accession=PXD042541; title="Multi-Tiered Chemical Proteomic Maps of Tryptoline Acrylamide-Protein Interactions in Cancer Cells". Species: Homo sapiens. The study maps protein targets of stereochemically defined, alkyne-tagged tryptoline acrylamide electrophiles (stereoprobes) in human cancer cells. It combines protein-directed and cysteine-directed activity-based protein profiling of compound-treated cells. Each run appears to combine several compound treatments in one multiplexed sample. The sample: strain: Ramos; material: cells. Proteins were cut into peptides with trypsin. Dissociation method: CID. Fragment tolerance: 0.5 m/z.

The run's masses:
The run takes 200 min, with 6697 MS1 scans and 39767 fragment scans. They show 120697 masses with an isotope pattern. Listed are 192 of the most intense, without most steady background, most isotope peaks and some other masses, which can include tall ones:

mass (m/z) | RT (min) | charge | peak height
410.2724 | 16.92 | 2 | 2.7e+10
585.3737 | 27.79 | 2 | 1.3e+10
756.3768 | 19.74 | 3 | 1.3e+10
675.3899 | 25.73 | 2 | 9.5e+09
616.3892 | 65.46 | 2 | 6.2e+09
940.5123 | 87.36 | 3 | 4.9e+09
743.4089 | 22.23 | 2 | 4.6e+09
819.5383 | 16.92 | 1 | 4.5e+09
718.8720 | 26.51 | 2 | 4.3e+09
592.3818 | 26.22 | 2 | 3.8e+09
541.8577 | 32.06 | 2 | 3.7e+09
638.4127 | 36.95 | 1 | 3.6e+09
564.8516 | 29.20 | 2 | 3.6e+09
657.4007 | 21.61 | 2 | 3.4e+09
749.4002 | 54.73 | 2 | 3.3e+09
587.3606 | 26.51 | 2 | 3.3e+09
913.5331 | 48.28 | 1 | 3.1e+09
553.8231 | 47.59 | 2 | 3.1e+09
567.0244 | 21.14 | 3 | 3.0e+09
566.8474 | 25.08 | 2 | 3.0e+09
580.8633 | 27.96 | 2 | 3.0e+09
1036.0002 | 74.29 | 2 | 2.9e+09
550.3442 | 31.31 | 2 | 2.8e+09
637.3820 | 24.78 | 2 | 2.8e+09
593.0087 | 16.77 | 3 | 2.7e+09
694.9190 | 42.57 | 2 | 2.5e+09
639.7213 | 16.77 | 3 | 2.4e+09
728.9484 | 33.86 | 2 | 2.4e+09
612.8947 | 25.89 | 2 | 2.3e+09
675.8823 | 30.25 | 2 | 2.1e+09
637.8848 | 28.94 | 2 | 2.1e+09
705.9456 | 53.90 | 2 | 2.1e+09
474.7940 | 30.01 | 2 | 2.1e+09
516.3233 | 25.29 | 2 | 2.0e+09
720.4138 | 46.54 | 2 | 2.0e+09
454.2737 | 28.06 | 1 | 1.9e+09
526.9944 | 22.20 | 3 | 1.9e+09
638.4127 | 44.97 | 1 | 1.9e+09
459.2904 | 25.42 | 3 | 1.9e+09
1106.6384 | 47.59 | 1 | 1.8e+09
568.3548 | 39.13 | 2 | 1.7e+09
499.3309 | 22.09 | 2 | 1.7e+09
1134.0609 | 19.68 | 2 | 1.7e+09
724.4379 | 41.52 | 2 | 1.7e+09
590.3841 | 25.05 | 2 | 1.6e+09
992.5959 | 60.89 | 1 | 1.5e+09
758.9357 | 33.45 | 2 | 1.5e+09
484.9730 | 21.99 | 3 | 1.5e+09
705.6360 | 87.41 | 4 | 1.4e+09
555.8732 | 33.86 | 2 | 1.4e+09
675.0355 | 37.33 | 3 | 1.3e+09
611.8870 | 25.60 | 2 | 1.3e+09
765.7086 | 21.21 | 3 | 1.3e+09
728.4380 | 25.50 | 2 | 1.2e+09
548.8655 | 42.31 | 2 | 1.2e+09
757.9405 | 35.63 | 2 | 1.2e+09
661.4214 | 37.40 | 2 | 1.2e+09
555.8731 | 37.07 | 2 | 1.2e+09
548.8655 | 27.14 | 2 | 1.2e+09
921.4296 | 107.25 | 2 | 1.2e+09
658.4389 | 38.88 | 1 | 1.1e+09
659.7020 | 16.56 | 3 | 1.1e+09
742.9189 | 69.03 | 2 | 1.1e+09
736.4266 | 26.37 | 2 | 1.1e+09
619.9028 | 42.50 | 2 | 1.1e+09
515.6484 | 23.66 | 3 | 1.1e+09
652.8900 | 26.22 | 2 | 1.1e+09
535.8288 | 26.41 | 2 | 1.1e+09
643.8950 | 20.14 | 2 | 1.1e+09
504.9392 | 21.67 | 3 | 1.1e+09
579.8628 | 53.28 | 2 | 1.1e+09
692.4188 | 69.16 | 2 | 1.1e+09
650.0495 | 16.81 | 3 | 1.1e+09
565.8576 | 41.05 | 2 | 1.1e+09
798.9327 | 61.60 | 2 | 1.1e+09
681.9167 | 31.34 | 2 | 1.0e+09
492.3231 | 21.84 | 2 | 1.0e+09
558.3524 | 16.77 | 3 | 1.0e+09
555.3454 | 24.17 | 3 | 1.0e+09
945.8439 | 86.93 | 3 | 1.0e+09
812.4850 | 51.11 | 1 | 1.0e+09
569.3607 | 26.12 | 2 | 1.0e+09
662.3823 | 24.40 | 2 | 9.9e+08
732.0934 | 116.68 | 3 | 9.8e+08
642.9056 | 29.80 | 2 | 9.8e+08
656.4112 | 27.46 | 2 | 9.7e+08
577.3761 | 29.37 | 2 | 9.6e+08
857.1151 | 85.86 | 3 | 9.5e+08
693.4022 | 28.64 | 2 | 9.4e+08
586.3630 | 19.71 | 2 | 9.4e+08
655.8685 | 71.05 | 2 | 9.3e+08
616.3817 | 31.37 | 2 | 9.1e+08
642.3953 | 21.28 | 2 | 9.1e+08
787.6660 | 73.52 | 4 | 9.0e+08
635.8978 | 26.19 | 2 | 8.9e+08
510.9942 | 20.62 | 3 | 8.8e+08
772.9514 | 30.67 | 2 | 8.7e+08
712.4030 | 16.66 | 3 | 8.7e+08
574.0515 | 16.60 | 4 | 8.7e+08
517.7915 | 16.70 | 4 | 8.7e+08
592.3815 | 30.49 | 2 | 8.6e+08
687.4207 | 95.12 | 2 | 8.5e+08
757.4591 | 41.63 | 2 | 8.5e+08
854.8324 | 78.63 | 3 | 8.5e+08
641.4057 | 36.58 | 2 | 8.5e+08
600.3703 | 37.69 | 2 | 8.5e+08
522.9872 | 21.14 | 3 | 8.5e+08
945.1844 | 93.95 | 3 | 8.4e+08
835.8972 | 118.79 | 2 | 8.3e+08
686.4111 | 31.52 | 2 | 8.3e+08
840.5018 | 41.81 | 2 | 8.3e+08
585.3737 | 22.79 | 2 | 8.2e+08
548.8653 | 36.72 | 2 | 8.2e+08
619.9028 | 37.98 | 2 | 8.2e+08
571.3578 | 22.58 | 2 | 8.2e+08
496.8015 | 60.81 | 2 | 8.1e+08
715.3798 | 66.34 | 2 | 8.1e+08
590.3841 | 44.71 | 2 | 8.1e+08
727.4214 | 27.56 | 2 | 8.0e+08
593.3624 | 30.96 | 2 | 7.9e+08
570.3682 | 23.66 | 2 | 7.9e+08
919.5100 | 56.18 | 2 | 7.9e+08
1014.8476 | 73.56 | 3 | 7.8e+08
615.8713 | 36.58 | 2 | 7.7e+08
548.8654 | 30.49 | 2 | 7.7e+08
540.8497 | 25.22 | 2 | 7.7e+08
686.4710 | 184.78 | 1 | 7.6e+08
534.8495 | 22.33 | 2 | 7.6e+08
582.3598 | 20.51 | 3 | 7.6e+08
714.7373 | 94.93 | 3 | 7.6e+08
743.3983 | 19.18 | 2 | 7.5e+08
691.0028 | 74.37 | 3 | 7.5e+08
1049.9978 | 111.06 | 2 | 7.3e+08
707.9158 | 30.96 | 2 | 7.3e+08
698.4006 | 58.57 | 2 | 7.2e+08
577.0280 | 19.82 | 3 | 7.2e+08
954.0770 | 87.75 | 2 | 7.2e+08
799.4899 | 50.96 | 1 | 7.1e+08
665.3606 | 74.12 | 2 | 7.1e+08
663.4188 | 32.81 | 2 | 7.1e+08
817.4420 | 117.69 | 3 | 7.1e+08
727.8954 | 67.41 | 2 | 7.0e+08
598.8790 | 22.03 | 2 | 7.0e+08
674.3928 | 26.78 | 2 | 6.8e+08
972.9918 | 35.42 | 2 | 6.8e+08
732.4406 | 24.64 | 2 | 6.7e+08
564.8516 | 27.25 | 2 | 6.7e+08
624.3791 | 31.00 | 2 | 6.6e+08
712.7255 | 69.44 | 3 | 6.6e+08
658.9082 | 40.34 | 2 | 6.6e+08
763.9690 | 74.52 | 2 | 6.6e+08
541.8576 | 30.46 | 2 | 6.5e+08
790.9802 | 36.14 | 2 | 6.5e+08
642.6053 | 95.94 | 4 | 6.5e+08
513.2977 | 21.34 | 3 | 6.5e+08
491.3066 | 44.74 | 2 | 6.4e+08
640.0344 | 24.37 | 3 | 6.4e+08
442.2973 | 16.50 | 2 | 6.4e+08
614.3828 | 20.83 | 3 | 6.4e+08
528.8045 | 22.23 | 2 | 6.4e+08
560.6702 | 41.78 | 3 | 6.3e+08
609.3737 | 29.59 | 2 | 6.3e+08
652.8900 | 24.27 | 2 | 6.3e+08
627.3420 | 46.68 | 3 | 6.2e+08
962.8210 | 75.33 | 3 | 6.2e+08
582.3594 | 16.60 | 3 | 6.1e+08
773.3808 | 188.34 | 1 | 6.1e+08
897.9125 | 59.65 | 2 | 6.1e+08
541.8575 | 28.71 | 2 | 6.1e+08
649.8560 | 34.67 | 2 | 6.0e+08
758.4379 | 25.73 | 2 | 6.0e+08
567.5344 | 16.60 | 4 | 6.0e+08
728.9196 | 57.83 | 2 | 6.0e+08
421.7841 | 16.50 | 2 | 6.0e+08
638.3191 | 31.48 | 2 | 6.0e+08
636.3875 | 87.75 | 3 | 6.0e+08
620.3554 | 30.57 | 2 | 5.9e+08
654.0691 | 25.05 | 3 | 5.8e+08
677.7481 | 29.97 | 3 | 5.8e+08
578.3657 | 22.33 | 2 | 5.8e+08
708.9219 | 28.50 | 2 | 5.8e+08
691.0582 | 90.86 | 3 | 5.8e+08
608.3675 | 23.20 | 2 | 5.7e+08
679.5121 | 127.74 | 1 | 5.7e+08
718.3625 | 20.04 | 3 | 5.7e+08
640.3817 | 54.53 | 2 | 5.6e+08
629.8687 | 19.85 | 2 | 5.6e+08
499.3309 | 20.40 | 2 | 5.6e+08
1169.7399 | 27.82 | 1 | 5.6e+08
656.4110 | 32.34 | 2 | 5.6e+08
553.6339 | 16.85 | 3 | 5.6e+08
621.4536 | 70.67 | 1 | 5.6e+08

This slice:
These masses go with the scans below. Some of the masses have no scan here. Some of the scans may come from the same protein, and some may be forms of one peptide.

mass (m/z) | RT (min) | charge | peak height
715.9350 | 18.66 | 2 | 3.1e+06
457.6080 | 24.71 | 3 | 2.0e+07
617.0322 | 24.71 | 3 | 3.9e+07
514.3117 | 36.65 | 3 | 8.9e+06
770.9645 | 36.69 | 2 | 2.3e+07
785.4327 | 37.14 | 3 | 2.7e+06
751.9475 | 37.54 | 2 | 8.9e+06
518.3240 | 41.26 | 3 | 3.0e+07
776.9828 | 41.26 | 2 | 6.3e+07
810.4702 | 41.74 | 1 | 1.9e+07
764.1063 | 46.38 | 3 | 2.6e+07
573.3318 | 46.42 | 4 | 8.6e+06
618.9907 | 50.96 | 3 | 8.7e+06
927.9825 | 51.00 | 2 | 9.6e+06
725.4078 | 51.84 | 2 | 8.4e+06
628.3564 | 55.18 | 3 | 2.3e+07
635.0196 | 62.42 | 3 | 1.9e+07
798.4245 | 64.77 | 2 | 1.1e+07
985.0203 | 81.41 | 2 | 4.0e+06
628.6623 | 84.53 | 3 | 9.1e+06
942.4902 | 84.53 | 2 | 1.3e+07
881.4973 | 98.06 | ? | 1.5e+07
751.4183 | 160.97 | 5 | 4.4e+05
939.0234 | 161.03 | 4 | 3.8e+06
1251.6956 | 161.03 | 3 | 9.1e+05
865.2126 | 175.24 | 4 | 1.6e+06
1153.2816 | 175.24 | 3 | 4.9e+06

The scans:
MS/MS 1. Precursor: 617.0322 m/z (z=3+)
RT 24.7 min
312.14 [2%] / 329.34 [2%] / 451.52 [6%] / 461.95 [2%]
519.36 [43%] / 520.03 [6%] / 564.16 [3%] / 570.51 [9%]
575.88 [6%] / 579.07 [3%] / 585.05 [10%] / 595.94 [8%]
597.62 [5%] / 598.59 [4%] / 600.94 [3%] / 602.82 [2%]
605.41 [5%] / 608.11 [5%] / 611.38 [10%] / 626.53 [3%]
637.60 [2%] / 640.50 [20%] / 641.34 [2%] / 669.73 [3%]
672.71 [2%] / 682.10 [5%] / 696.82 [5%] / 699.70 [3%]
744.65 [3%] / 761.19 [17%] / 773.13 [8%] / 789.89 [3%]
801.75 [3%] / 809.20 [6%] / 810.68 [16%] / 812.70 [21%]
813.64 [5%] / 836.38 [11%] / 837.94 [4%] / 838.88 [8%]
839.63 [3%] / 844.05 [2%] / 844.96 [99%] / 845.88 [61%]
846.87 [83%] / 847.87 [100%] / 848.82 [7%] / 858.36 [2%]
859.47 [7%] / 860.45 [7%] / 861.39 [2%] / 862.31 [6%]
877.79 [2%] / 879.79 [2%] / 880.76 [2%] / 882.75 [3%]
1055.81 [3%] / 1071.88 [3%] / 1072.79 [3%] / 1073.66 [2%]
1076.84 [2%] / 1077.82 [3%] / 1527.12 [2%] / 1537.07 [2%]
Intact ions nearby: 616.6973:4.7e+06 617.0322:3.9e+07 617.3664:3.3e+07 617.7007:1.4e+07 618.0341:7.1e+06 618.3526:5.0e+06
Labelled peaks: y3 +GPR at 329.34; y5 +IQ at 570.51; y7 +LE at 812.70; y10²⁺ +K[TMTpro]QD at 744.65; b4²⁺ at 519.36; b5²⁺ +L at 575.88; b6²⁺ +E at 640.50; b7²⁺ +I at 696.82; b8²⁺ +Q at 761.19; b10²⁺ +GP at 837.94; precursor-H2O³⁺ at 611.38; y7 M+1 at 813.64
Top candidate: [TMTpro]-GK[TMTpro]QDLEIQGPR (prob. 0.99)
From: Trafficking protein particle complex subunit 8 (TRAPPC8, Q9Y2L5)

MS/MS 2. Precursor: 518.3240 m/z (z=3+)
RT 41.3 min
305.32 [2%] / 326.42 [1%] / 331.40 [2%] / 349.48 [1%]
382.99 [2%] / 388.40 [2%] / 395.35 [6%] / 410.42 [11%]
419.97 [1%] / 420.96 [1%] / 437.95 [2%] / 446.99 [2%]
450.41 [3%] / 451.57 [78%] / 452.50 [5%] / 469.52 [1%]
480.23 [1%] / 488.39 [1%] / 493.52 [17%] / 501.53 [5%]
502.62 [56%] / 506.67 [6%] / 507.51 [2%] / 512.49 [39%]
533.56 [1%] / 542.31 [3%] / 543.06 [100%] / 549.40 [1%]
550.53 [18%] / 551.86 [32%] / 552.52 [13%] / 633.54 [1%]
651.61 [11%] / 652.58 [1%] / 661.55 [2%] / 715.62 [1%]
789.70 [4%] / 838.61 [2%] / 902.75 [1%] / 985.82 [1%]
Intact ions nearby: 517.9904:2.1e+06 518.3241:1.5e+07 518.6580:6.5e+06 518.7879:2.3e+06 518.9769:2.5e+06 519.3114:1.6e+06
Labelled peaks: y1 +K[TMTpro] at 451.57; y2 +V at 550.53; y3 +T at 651.61; b3 +[TMTpro]-EVQ at 661.55; b4 +Q at 789.70; b4²⁺ at 395.35; b6²⁺ +LT at 502.62; b7²⁺ +V at 551.86; y5-H2O²⁺ at 437.95; b6-H2O²⁺ at 493.52; b7-H2O²⁺ at 543.06; precursor-H2O³⁺ at 512.49; y1 M+1 at 452.50; y3 M+1 at 652.58
Top candidate: [TMTpro]-EVQQLTVK[TMTpro] (prob. 0.99)
From: DNA topoisomerase 2-binding protein 1 (TOPBP1, Q92547)

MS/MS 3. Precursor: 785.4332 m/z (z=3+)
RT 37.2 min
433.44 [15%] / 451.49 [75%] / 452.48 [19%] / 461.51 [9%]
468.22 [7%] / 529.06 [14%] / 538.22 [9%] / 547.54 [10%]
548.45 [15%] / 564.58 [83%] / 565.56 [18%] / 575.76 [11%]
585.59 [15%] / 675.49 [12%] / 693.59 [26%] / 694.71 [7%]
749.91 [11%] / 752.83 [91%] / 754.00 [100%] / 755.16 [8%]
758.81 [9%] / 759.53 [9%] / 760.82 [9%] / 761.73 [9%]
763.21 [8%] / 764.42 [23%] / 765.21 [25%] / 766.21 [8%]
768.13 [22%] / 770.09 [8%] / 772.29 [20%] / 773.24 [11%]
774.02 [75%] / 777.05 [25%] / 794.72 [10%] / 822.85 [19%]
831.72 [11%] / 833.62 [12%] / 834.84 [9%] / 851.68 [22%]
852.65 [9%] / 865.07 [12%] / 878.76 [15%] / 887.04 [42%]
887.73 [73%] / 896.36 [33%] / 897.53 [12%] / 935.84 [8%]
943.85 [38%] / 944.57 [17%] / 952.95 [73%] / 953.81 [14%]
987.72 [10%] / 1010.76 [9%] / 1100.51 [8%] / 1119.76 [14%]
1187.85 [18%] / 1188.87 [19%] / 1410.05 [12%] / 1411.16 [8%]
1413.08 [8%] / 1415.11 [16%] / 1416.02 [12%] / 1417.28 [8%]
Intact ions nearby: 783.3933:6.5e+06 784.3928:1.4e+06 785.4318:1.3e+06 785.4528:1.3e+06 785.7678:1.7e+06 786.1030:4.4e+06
Labelled peaks: y1 +K[TMTpro] at 451.49; y2 +L at 564.58; y3 +E at 693.59; y4 +T at 794.72; y5 +G at 851.68; b1 +[TMTpro]-Q at 433.44; b6 at 987.72; b8 +SL at 1187.85; b11²⁺ +SQT at 752.83; b13²⁺ +GT at 831.72; b14²⁺ +E at 896.36; y5-H2O at 833.62; b8-H2O²⁺ at 585.59; b12-H2O²⁺ at 772.29; b14-H2O²⁺ at 887.04; b15-H2O²⁺ at 943.85; b2 or y2-NH3 at 547.54; y10-H2O²⁺ or y3-H2O at 675.49; y1 M+1 at 452.48; y2 M+1 at 565.56; y3 M+1 at 694.71; y5 M+1 at 852.65
Top candidate: [TMTpro]-QNPNTQSLSQTGTELK[TMTpro] (prob. 0.99)
From: Putative ATP-dependent DNA helicase DDX11-like protein 8 (DDX11L8, A8MPP1) (or a close relative)

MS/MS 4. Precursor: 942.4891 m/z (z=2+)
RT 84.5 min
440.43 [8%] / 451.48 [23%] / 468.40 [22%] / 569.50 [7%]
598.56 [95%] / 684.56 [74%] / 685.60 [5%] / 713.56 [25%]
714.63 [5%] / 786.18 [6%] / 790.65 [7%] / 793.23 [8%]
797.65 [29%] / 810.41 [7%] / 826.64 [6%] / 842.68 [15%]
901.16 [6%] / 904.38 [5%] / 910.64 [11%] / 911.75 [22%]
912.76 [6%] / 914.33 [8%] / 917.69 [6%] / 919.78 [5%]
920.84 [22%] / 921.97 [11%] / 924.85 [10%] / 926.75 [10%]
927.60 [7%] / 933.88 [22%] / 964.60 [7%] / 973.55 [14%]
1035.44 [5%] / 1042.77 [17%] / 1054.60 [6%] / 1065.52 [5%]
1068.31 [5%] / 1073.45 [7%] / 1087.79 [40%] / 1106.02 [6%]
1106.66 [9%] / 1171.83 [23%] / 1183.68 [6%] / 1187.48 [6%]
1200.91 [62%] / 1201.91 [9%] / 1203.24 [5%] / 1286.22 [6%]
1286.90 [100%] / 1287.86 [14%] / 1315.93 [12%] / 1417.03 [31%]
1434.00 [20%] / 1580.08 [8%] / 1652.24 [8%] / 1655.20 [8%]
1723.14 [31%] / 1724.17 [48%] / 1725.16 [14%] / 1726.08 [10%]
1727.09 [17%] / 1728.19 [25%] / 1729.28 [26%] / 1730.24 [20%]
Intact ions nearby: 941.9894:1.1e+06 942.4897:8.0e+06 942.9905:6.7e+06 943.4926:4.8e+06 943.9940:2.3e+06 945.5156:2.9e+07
Labelled peaks: y1 +K[TMTpro] at 451.48; y2 +F at 598.56; y3 +D at 713.56; y4 +E at 842.68; y5 +M at 973.55; y6 +N at 1087.79; y7 +I at 1200.91; y8 +D at 1315.93; y9 +T at 1417.03; b1 +[TMTpro]-Y at 468.40; b2 +T at 569.50; b3 +D at 684.56; b4 +I at 797.65; b5 +N at 911.75; b6 +M at 1042.77; b7 +E at 1171.83; b8 +D at 1286.90; b9 +F at 1434.00; y7-NH3 at 1183.68; a1 at 440.43; precursor-H2O²⁺ at 933.88; b3 M+1 at 685.60; y3 M+1 at 714.63; b5 M+1 at 912.76; y7 M+1 at 1201.91; b8 M+1 at 1287.86
Top candidate: [TMTpro]-YTDINMEDFK[TMTpro] (prob. 0.99)
From: DNA topoisomerase 2-binding protein 1 (TOPBP1, Q92547)

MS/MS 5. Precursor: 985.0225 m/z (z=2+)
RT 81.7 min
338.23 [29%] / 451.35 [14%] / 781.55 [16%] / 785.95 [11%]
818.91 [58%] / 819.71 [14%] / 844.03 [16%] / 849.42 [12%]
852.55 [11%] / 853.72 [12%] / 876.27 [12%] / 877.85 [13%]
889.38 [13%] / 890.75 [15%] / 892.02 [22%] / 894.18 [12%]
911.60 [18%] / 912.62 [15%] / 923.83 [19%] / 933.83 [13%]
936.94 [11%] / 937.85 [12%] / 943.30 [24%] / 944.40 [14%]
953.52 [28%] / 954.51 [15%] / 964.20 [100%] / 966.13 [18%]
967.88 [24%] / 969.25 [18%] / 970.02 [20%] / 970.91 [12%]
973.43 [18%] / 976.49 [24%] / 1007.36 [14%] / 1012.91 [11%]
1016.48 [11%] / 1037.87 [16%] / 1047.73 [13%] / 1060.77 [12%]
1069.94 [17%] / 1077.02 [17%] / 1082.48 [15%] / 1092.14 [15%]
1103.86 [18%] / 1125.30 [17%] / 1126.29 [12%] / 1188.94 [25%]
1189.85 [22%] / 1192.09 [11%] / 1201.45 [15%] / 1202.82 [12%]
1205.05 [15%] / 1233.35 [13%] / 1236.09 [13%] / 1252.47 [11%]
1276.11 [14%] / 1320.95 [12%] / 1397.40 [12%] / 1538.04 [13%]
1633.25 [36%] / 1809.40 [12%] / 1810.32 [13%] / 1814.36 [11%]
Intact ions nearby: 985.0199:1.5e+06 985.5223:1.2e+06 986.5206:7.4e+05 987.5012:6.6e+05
Labelled peaks: y2 +YR at 338.23; y7 at 781.55; y8 +A at 852.55; y9 +A at 923.83; y13 at 1320.95; b6 at 933.83; b9 +IAA at 1188.94; precursor-H2O²⁺ at 976.49; b9 M+1 at 1189.85
Top candidate: [TMTpro]-QSELNGIAASLGADYR (prob. 0.90)
From: DNA topoisomerase 2-binding protein 1 (TOPBP1, Q92547)

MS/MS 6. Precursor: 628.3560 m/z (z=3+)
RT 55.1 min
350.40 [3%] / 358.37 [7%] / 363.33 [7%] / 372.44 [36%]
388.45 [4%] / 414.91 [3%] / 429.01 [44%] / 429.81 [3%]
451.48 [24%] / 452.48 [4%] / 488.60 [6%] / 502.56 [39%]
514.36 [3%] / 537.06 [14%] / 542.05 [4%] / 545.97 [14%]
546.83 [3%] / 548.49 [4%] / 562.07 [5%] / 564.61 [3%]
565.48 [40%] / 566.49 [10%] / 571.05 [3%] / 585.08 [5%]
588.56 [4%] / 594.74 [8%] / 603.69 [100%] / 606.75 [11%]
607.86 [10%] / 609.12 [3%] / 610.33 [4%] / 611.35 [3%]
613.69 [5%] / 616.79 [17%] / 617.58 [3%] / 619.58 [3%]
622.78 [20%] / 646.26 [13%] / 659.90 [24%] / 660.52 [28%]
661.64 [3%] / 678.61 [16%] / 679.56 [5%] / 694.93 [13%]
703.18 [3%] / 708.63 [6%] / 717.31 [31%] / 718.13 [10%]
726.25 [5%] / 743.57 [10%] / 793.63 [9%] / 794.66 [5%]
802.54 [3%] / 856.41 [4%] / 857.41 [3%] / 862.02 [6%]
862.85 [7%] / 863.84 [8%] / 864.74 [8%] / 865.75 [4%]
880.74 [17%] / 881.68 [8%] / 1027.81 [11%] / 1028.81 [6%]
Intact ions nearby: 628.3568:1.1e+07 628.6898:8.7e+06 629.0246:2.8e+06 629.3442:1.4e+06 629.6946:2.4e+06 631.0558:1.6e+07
Labelled peaks: y1 +K[TMTpro] at 451.48; y2 +N at 565.48; y3 +L at 678.61; y4 +D at 793.63; y5 +S at 880.74; y6 +F at 1027.81; y7²⁺ +L at 571.05; b4 at 743.57; b4²⁺ at 372.44; b5²⁺ +L at 429.01; b6²⁺ +F at 502.56; b7²⁺ +S at 545.97; b8²⁺ +D at 603.69; b9²⁺ +L at 659.90; b10²⁺ +N at 717.31; y2-NH3 at 548.49; b7-H2O²⁺ at 537.06; precursor-H2O³⁺ at 622.78; y1 M+1 at 452.48; y2 M+1 at 566.49; y3 M+1 at 679.56; y4 M+1 at 794.66; y5 M+1 at 881.68; y6 M+1 at 1028.81
Top candidate: [TMTpro]-EATHLFSDLNK[TMTpro] (prob. 0.99)
From: DNA topoisomerase 2-binding protein 1 (TOPBP1, Q92547)

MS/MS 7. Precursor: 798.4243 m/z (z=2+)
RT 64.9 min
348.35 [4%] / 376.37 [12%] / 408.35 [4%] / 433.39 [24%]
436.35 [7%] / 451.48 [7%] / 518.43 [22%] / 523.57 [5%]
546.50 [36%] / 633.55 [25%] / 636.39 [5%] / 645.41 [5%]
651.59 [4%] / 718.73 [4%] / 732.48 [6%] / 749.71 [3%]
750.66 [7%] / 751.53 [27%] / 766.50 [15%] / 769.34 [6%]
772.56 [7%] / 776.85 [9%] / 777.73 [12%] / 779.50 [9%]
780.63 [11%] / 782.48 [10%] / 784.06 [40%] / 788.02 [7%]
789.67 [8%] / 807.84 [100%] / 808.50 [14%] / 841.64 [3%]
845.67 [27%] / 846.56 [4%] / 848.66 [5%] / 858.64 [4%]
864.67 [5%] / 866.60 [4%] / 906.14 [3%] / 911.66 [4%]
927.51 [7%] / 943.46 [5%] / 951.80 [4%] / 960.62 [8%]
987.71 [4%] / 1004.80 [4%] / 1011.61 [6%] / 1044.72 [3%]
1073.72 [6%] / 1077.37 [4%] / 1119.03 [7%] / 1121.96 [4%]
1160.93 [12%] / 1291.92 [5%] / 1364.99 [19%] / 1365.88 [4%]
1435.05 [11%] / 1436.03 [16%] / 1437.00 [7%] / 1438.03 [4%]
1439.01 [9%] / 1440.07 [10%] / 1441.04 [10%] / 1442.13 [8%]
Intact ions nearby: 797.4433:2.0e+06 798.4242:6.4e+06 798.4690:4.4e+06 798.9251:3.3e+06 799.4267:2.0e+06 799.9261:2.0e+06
Labelled peaks: y6 at 645.41; y7 +S at 732.48; y8 +I at 845.67; y9 +D at 960.62; y10 +L at 1073.72; y11 +S at 1160.93; b1 +[TMTpro]-M at 436.35; b2 +S at 523.57; b3 +L at 636.39; b4 +D at 751.53; b5 +I at 864.67; b6 +S at 951.80; b8 +AV at 1121.96; b10 +QD at 1364.99; b7-H2O at 1004.80; a1 at 408.35; precursor-H2O²⁺ at 789.67; b10 M+1 at 1365.88
Top candidate: [TMTpro]-MSLDISAVQDGR (prob. 0.99)
From: DNA topoisomerase 2-binding protein 1 (TOPBP1, Q92547)

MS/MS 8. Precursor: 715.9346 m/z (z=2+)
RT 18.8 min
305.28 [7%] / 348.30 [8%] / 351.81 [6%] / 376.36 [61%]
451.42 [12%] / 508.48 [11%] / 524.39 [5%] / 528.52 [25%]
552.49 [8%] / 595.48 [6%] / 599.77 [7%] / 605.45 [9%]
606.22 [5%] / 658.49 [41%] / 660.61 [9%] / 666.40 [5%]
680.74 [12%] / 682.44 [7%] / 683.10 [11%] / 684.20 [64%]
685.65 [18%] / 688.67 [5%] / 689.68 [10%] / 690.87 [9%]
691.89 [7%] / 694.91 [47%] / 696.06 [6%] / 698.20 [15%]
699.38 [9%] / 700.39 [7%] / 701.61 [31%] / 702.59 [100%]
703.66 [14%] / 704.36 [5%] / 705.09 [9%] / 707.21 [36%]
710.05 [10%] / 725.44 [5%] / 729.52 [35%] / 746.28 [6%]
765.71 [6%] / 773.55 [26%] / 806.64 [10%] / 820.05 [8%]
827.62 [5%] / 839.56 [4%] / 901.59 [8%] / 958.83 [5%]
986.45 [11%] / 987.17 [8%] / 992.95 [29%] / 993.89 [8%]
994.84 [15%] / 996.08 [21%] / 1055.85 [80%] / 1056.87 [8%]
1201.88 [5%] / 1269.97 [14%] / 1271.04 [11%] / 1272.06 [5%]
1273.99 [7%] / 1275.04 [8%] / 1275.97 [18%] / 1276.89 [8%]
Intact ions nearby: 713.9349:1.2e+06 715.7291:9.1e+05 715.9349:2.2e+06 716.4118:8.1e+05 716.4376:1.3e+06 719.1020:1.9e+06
Labelled peaks: y1 +K[TMTpro] at 451.42; y2 +G at 508.48; y3 +P at 605.45; y4 +P at 702.59; y4²⁺ at 351.81; y5 +A at 773.55; y6 +Q at 901.59; y8 +PG at 1055.85; y8²⁺ at 528.52; b1 +[TMTpro]-A at 376.36; b4 +PGQ at 658.49; b5 +A at 729.52; a1 at 348.30; precursor-H2O²⁺ at 707.21; y4 M+1 at 703.66; y8 M+1 at 1056.87
Top candidate: [TMTpro]-APGQAPPGK[TMTpro] (prob. 0.99)
From: Putative ATP-dependent DNA helicase DDX11-like protein 8 (DDX11L8, A8MPP1) (or a close relative)

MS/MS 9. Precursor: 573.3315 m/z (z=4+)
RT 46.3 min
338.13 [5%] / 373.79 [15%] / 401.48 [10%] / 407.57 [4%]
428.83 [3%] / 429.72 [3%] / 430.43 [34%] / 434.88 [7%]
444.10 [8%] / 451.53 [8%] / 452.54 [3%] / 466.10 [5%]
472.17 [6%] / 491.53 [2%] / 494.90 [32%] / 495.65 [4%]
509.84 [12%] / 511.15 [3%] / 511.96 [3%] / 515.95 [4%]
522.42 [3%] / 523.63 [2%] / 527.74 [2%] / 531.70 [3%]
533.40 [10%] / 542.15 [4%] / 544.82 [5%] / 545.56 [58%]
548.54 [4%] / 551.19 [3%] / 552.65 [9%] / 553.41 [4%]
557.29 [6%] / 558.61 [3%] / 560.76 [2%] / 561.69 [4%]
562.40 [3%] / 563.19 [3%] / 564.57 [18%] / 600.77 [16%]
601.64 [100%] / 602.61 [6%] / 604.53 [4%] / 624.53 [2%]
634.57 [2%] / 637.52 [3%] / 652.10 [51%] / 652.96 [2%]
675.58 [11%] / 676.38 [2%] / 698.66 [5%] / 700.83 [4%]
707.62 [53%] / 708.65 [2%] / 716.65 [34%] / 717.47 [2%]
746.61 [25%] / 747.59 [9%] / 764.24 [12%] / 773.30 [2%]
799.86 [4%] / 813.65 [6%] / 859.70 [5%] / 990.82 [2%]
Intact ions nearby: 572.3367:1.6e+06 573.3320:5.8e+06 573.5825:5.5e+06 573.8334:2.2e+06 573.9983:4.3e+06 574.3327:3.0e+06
Labelled peaks: y1 +K[TMTpro] at 451.53; y3 +QQ at 707.62; y8²⁺ at 601.64; y8³⁺ at 401.48; y9²⁺ +T at 652.10; y10²⁺ +E at 716.65; b2 +[TMTpro]-DA at 491.53; b3 +L at 604.53; b4 +A at 675.58; b5 +A at 746.61; b5²⁺ at 373.79; b6 +L at 859.70; b6²⁺ at 430.43; b7²⁺ +E at 494.90; b8²⁺ +T at 545.56; y11-H2O²⁺ at 764.24; y1 M+1 at 452.54; b4 M+1 at 676.38; y3 M+1 at 708.65; b5 M+1 at 747.59
Top candidate: [TMTpro]-DALAALETPGRPSQQK[TMTpro] (prob. 0.99)
From: DNA topoisomerase 2-binding protein 1 (TOPBP1, Q92547)

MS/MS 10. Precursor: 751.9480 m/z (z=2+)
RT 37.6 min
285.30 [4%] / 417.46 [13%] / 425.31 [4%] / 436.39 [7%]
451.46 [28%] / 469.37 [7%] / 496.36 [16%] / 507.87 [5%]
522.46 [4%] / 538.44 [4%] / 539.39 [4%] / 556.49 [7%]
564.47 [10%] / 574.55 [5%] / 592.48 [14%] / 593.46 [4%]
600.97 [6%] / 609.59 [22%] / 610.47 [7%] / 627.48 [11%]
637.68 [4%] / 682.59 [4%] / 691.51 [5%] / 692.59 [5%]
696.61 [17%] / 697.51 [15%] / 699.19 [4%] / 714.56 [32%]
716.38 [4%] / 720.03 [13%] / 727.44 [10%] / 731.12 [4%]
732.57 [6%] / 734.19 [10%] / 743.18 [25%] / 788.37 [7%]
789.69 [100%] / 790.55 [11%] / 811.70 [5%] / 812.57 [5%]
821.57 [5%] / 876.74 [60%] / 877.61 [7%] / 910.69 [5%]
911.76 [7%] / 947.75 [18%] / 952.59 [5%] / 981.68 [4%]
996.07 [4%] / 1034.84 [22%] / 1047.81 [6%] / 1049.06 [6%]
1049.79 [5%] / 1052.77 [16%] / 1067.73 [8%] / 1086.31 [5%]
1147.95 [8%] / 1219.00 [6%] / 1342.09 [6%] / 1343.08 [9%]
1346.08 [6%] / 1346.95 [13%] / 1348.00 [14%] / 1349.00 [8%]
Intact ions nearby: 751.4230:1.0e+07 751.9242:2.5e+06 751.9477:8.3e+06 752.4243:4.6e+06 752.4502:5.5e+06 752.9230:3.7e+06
Labelled peaks: y2 +LK[TMTpro] at 564.47; y3 +Q at 692.59; y4 +P at 789.69; y5 +S at 876.74; y6 +A at 947.75; y7 +S at 1034.84; y8 +L at 1147.95; y8²⁺ at 574.55; y9 +A at 1219.00; b3 +NAV at 285.30; b5 +AL at 469.37; b6 +S at 556.49; b7 +A at 627.48; b8 +S at 714.56; b9 +P at 811.70; b11 +QL at 1052.77; b6-H2O at 538.44; b6-NH3 at 539.39; b7-H2O at 609.59; b8-H2O at 696.61; y1 or b5-H2O at 451.46; precursor-H2O²⁺ at 743.18; y4 M+1 at 790.55; y5 M+1 at 877.61
Top candidate: NAVALSASPQLK[TMTpro] (prob. 0.99)
From: DNA topoisomerase 2-binding protein 1 (TOPBP1, Q92547)

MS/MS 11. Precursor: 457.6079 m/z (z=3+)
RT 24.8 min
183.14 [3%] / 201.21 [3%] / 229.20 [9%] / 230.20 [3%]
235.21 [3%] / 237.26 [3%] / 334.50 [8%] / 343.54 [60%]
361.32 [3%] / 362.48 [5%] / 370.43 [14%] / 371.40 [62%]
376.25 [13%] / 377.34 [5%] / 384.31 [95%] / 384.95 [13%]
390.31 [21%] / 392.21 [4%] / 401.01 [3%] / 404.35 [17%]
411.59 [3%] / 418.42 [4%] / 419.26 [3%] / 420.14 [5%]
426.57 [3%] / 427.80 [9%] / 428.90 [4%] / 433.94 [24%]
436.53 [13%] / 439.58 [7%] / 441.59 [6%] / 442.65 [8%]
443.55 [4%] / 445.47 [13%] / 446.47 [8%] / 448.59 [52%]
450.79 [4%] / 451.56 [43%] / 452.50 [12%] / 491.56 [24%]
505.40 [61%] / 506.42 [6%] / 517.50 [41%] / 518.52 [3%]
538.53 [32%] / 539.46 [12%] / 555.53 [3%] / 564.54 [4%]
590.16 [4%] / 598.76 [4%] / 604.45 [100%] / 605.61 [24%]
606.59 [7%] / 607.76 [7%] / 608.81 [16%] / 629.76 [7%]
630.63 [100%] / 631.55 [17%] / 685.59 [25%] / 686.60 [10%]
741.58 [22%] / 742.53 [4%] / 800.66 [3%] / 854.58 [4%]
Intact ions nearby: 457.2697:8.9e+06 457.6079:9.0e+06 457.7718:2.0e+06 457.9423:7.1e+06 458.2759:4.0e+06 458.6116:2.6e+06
Labelled peaks: y3 +QSR at 390.31; y4 +D at 505.40; y5 +V at 604.45; y6 +H at 741.58; y6²⁺ at 371.40; y7 +L at 854.58; y7²⁺ at 427.80; b1 +[TMTpro]-V at 404.35; b2 +I at 517.50; b3 +L at 630.63; b4²⁺ +H at 384.31; b5²⁺ +V at 433.94; b6²⁺ +D at 491.56; b7²⁺ +Q at 555.53; y4 M+1 at 506.42; b2 M+1 at 518.52; y5 M+1 at 605.61; b3 M+1 at 631.55; y6 M+1 at 742.53
Top candidate: [TMTpro]-VILHVDQSR (prob. 0.99)
From: DNA topoisomerase 2-binding protein 1 (TOPBP1, Q92547)

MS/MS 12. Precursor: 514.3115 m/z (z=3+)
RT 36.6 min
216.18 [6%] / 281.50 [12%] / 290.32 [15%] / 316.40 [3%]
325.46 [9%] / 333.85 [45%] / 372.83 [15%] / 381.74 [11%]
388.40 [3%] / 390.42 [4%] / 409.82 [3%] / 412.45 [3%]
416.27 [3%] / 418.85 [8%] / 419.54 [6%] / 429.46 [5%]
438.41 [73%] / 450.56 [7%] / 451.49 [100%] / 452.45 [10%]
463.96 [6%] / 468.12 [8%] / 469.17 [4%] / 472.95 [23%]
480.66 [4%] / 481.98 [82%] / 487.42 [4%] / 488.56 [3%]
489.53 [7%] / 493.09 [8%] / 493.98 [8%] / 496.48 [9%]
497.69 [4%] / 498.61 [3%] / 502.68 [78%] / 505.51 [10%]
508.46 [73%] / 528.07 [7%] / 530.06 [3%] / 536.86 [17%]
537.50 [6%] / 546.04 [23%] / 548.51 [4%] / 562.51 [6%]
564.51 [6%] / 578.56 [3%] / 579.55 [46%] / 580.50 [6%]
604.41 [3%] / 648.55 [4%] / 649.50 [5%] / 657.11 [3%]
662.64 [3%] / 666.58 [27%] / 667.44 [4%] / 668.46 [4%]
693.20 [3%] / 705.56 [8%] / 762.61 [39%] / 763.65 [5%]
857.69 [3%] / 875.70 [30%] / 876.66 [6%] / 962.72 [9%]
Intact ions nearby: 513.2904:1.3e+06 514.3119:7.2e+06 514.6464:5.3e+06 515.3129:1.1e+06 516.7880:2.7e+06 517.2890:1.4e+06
Labelled peaks: y1 +K[TMTpro] at 451.49; y2 +Q at 579.55; y2²⁺ at 290.32; y3 +S at 666.58; y3²⁺ at 333.85; y4²⁺ +L at 390.42; y5²⁺ +G at 418.85; b3 +[TMTpro]-ELG at 604.41; b4 +T at 705.56; b5 +G at 762.61; b6 +L at 875.70; b6²⁺ at 438.41; b7 +S at 962.72; b7²⁺ at 481.98; y2-NH3 at 562.51; y3-H2O at 648.55; y3-NH3 at 649.50; b5-H2O²⁺ at 372.83; b6-H2O at 857.69; b7-H2O²⁺ at 472.95; b8-H2O²⁺ at 536.86; precursor-H2O³⁺ at 508.46; y1 M+1 at 452.45; y2 M+1 at 580.50; y3 M+1 at 667.44; b5 M+1 at 763.65; b6 M+1 at 876.66
Top candidate: [TMTpro]-ELGTGLSQK[TMTpro] (prob. 0.99)
From: DNA topoisomerase 2-binding protein 1 (TOPBP1, Q92547)

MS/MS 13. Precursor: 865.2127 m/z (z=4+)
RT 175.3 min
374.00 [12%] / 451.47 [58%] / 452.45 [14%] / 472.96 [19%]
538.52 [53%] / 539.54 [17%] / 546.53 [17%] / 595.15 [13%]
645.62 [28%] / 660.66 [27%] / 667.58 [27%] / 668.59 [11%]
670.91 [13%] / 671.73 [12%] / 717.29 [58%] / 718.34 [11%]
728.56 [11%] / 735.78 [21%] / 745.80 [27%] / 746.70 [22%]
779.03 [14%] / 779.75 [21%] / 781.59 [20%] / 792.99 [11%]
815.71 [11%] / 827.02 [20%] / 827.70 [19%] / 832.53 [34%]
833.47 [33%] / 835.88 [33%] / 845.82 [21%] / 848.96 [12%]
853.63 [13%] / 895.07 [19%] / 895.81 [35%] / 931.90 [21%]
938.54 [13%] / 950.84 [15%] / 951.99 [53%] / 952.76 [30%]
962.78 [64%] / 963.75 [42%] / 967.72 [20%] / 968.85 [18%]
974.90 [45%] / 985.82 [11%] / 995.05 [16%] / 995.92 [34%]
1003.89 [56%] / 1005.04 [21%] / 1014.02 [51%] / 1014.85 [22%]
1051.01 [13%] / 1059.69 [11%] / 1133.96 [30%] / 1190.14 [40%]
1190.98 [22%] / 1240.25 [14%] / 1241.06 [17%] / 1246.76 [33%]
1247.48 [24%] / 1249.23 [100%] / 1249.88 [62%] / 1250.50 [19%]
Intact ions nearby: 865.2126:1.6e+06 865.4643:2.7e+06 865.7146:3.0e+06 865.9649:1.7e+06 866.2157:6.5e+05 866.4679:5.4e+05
Labelled peaks: y1 +K[TMTpro] at 451.47; y2 +S at 538.52; y3 +E at 667.58; y5 +GE at 853.63; y6 +N at 967.72; y10²⁺ at 735.78; y11²⁺ +S at 779.03; y16²⁺ at 1014.02; b2 +[TMTpro]-QL at 546.53; b3 +V at 645.62; b6 +TSE at 962.78; b13²⁺ at 845.82; b14²⁺ +V at 895.07; b15²⁺ +I at 951.99; b5-H2O at 815.71; b7 or b17²⁺ at 1059.69; y1 M+1 at 452.45; y2 M+1 at 539.54; y3 M+1 at 668.59; b6 M+1 at 963.75
Top candidate: [TMTpro]-QLVTSEPEMIGAEVISEFLINGEESK[TMTpro] (prob. 0.99)
From: Trafficking protein particle complex subunit 8 (TRAPPC8, Q9Y2L5)

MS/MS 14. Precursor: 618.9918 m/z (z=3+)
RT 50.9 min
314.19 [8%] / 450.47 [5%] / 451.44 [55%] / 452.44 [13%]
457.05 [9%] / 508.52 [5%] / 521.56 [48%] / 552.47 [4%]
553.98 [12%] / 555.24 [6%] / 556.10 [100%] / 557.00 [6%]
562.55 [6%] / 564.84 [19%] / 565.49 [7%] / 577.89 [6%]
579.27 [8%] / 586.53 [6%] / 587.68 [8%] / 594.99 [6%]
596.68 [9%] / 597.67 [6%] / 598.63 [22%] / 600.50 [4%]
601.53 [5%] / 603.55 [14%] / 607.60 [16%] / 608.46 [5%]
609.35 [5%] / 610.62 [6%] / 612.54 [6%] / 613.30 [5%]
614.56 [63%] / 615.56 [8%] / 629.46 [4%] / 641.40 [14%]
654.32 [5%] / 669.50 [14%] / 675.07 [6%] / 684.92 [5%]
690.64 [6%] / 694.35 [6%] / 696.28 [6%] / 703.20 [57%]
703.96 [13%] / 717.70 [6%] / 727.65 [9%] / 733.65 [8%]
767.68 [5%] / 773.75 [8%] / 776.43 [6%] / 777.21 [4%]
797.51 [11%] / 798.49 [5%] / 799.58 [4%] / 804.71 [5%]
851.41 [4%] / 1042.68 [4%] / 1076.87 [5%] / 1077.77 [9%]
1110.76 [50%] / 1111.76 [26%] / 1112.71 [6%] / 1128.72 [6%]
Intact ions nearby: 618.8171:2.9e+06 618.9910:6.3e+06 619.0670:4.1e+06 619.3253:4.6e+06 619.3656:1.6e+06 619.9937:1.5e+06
Labelled peaks: y1 +K[TMTpro] at 451.44; y2 +Y at 614.56; y3 +I at 727.65; b3 +[TMTpro]-GFC[Carbamidomethyl] at 669.50; b4 +Q at 797.51; b5²⁺ +D at 457.05; b6²⁺ +E at 521.56; b7 +S at 1128.72; b7²⁺ at 564.84; b9²⁺ +IY at 703.20; b7-H2O²⁺ at 556.10; a3 at 641.40; y1 M+1 at 452.44; y2 M+1 at 615.56; b4 M+1 at 798.49
Top candidate: [TMTpro]-GFC[Carbamidomethyl]QDESIYK[TMTpro] (prob. 0.98)
From: DNA topoisomerase 2-binding protein 1 (TOPBP1, Q92547)

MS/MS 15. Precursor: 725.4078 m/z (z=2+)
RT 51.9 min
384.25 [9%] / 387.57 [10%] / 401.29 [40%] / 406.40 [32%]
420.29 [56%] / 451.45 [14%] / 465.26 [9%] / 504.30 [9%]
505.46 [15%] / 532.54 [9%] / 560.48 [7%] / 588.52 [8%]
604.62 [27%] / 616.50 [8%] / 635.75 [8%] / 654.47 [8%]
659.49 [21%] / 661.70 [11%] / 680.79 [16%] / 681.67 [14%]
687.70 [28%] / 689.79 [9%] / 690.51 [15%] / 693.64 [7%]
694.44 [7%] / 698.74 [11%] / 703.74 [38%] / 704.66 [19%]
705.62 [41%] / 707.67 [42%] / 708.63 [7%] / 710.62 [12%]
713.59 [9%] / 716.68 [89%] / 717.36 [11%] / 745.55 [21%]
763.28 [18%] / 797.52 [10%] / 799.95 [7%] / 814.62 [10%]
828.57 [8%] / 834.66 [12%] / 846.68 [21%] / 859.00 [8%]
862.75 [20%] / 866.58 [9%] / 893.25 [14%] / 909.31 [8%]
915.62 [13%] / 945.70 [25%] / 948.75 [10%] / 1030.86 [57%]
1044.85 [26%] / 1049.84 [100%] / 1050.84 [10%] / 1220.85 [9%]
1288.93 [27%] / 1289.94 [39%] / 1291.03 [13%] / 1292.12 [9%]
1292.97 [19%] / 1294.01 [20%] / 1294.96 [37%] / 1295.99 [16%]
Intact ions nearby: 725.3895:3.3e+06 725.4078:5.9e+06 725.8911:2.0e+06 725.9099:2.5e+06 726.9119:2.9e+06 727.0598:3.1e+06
Labelled peaks: y3 +MNR at 420.29; y6 +PLD at 745.55; y7 +T at 846.68; y8 +V at 945.70; y9 +V at 1044.85; b1 +[TMTpro]-T at 406.40; b2 +V at 505.46; b3 +V at 604.62; b4 +T at 705.62; b6 +PL at 915.62; b7 +D at 1030.86; y7-H2O at 828.57; b4-H2O at 687.70; precursor-H2O²⁺ at 716.68
Top candidate: [TMTpro]-TVVTPLDMNR (prob. 0.99)
From: DNA topoisomerase 2-binding protein 1 (TOPBP1, Q92547)

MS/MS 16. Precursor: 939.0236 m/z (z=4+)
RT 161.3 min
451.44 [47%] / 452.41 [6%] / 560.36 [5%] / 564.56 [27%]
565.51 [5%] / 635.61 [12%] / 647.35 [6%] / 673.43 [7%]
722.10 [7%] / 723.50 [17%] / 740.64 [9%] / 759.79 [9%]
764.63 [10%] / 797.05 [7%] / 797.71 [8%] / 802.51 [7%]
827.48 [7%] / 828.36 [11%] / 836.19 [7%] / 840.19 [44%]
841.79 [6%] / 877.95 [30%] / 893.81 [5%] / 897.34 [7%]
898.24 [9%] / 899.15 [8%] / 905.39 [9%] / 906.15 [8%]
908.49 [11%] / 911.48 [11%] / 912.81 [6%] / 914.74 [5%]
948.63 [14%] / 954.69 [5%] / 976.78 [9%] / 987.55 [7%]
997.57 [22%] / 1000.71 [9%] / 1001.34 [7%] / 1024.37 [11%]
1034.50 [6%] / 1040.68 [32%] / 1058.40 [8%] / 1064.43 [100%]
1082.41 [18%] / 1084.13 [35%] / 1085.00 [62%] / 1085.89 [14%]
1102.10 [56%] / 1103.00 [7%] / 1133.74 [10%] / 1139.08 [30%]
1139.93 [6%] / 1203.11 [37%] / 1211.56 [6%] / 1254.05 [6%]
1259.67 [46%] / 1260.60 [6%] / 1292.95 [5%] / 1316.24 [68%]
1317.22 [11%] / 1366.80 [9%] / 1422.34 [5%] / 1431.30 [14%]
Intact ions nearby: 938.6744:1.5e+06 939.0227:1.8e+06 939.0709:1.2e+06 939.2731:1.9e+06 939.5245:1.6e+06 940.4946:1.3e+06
Labelled peaks: y1 +K[TMTpro] at 451.44; y2 +L at 564.56; y3 +A at 635.61; y4 +E at 764.63; y5 +E at 893.81; y12²⁺ at 877.95; b9²⁺ at 828.36; b12²⁺ +SEE at 1000.71; b13²⁺ +Y at 1082.41; b14²⁺ +L at 1139.08; b15²⁺ +Q at 1203.11; b16²⁺ +I at 1259.67; y1 M+1 at 452.41; y2 M+1 at 565.51
Top candidate: [TMTpro]-ALESIK[TMTpro]EFQSEEYLQIITEEEALK[TMTpro] (prob. 0.90)
From: DNA topoisomerase 2-binding protein 1 (TOPBP1, Q92547)

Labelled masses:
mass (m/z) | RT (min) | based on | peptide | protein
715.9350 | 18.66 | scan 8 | [TMTpro]-APGQAPPGK[TMTpro] | DDX11L8 (or a close relative)
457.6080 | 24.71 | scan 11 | [TMTpro]-VILHVDQSR | TOPBP1
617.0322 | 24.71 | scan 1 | [TMTpro]-GK[TMTpro]QDLEIQGPR | TRAPPC8
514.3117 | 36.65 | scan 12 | [TMTpro]-ELGTGLSQK[TMTpro] | TOPBP1
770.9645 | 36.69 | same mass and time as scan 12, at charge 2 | [TMTpro]-ELGTGLSQK[TMTpro] | TOPBP1
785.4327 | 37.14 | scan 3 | [TMTpro]-QNPNTQSLSQTGTELK[TMTpro] | DDX11L8 (or a close relative)
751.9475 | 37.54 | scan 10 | NAVALSASPQLK[TMTpro] | TOPBP1
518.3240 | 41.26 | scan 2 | [TMTpro]-EVQQLTVK[TMTpro] | TOPBP1
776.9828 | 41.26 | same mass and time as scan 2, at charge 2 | [TMTpro]-EVQQLTVK[TMTpro] | TOPBP1
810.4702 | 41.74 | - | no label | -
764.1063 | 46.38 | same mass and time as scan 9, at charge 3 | [TMTpro]-DALAALETPGRPSQQK[TMTpro] | TOPBP1
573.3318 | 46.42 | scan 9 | [TMTpro]-DALAALETPGRPSQQK[TMTpro] | TOPBP1
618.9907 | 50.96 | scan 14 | [TMTpro]-GFC[Carbamidomethyl]QDESIYK[TMTpro] | TOPBP1
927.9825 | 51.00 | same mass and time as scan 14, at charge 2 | [TMTpro]-GFC[Carbamidomethyl]QDESIYK[TMTpro] | TOPBP1
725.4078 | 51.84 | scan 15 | [TMTpro]-TVVTPLDMNR | TOPBP1
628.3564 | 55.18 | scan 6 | [TMTpro]-EATHLFSDLNK[TMTpro] | TOPBP1
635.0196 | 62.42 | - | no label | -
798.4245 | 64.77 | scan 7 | [TMTpro]-MSLDISAVQDGR | TOPBP1
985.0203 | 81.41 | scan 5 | [TMTpro]-QSELNGIAASLGADYR | TOPBP1
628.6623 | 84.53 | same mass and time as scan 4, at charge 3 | [TMTpro]-YTDINMEDFK[TMTpro] | TOPBP1
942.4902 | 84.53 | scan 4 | [TMTpro]-YTDINMEDFK[TMTpro] | TOPBP1
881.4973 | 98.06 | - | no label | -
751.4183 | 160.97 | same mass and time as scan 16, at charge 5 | [TMTpro]-ALESIK[TMTpro]EFQSEEYLQIITEEEALK[TMTpro] | TOPBP1
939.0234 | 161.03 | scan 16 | [TMTpro]-ALESIK[TMTpro]EFQSEEYLQIITEEEALK[TMTpro] | TOPBP1
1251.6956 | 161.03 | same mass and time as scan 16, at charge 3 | [TMTpro]-ALESIK[TMTpro]EFQSEEYLQIITEEEALK[TMTpro] | TOPBP1
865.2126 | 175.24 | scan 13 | [TMTpro]-QLVTSEPEMIGAEVISEFLINGEESK[TMTpro] | TRAPPC8
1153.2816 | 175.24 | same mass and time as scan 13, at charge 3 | [TMTpro]-QLVTSEPEMIGAEVISEFLINGEESK[TMTpro] | TRAPPC8

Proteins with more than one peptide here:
- Scans 1 and 13: 2 peptides of Trafficking protein particle complex subunit 8 (TRAPPC8, Q9Y2L5). These scans cover residues 795-820 and 874-884 of its 1435 residues.
- Scans 2, 4, 5, 6, 7, 9, 10, 11, 12, 14, 15 and 16: 12 peptides of DNA topoisomerase 2-binding protein 1 (TOPBP1, Q92547). These scans cover residues 26-49, 187-196, 217-224, 274-283, 776-785, 841-856, 881-892, 920-935, 997-1008, 1399-1407, 1433-1443 and 1498-1506 of its 1522 residues.
- Scans 3 and 8: 2 peptides of Putative ATP-dependent DNA helicase DDX11-like protein 8 (DDX11L8, A8MPP1). These scans cover residues 463-478 and 823-831 of its 907 residues. Each could also come from a close relative.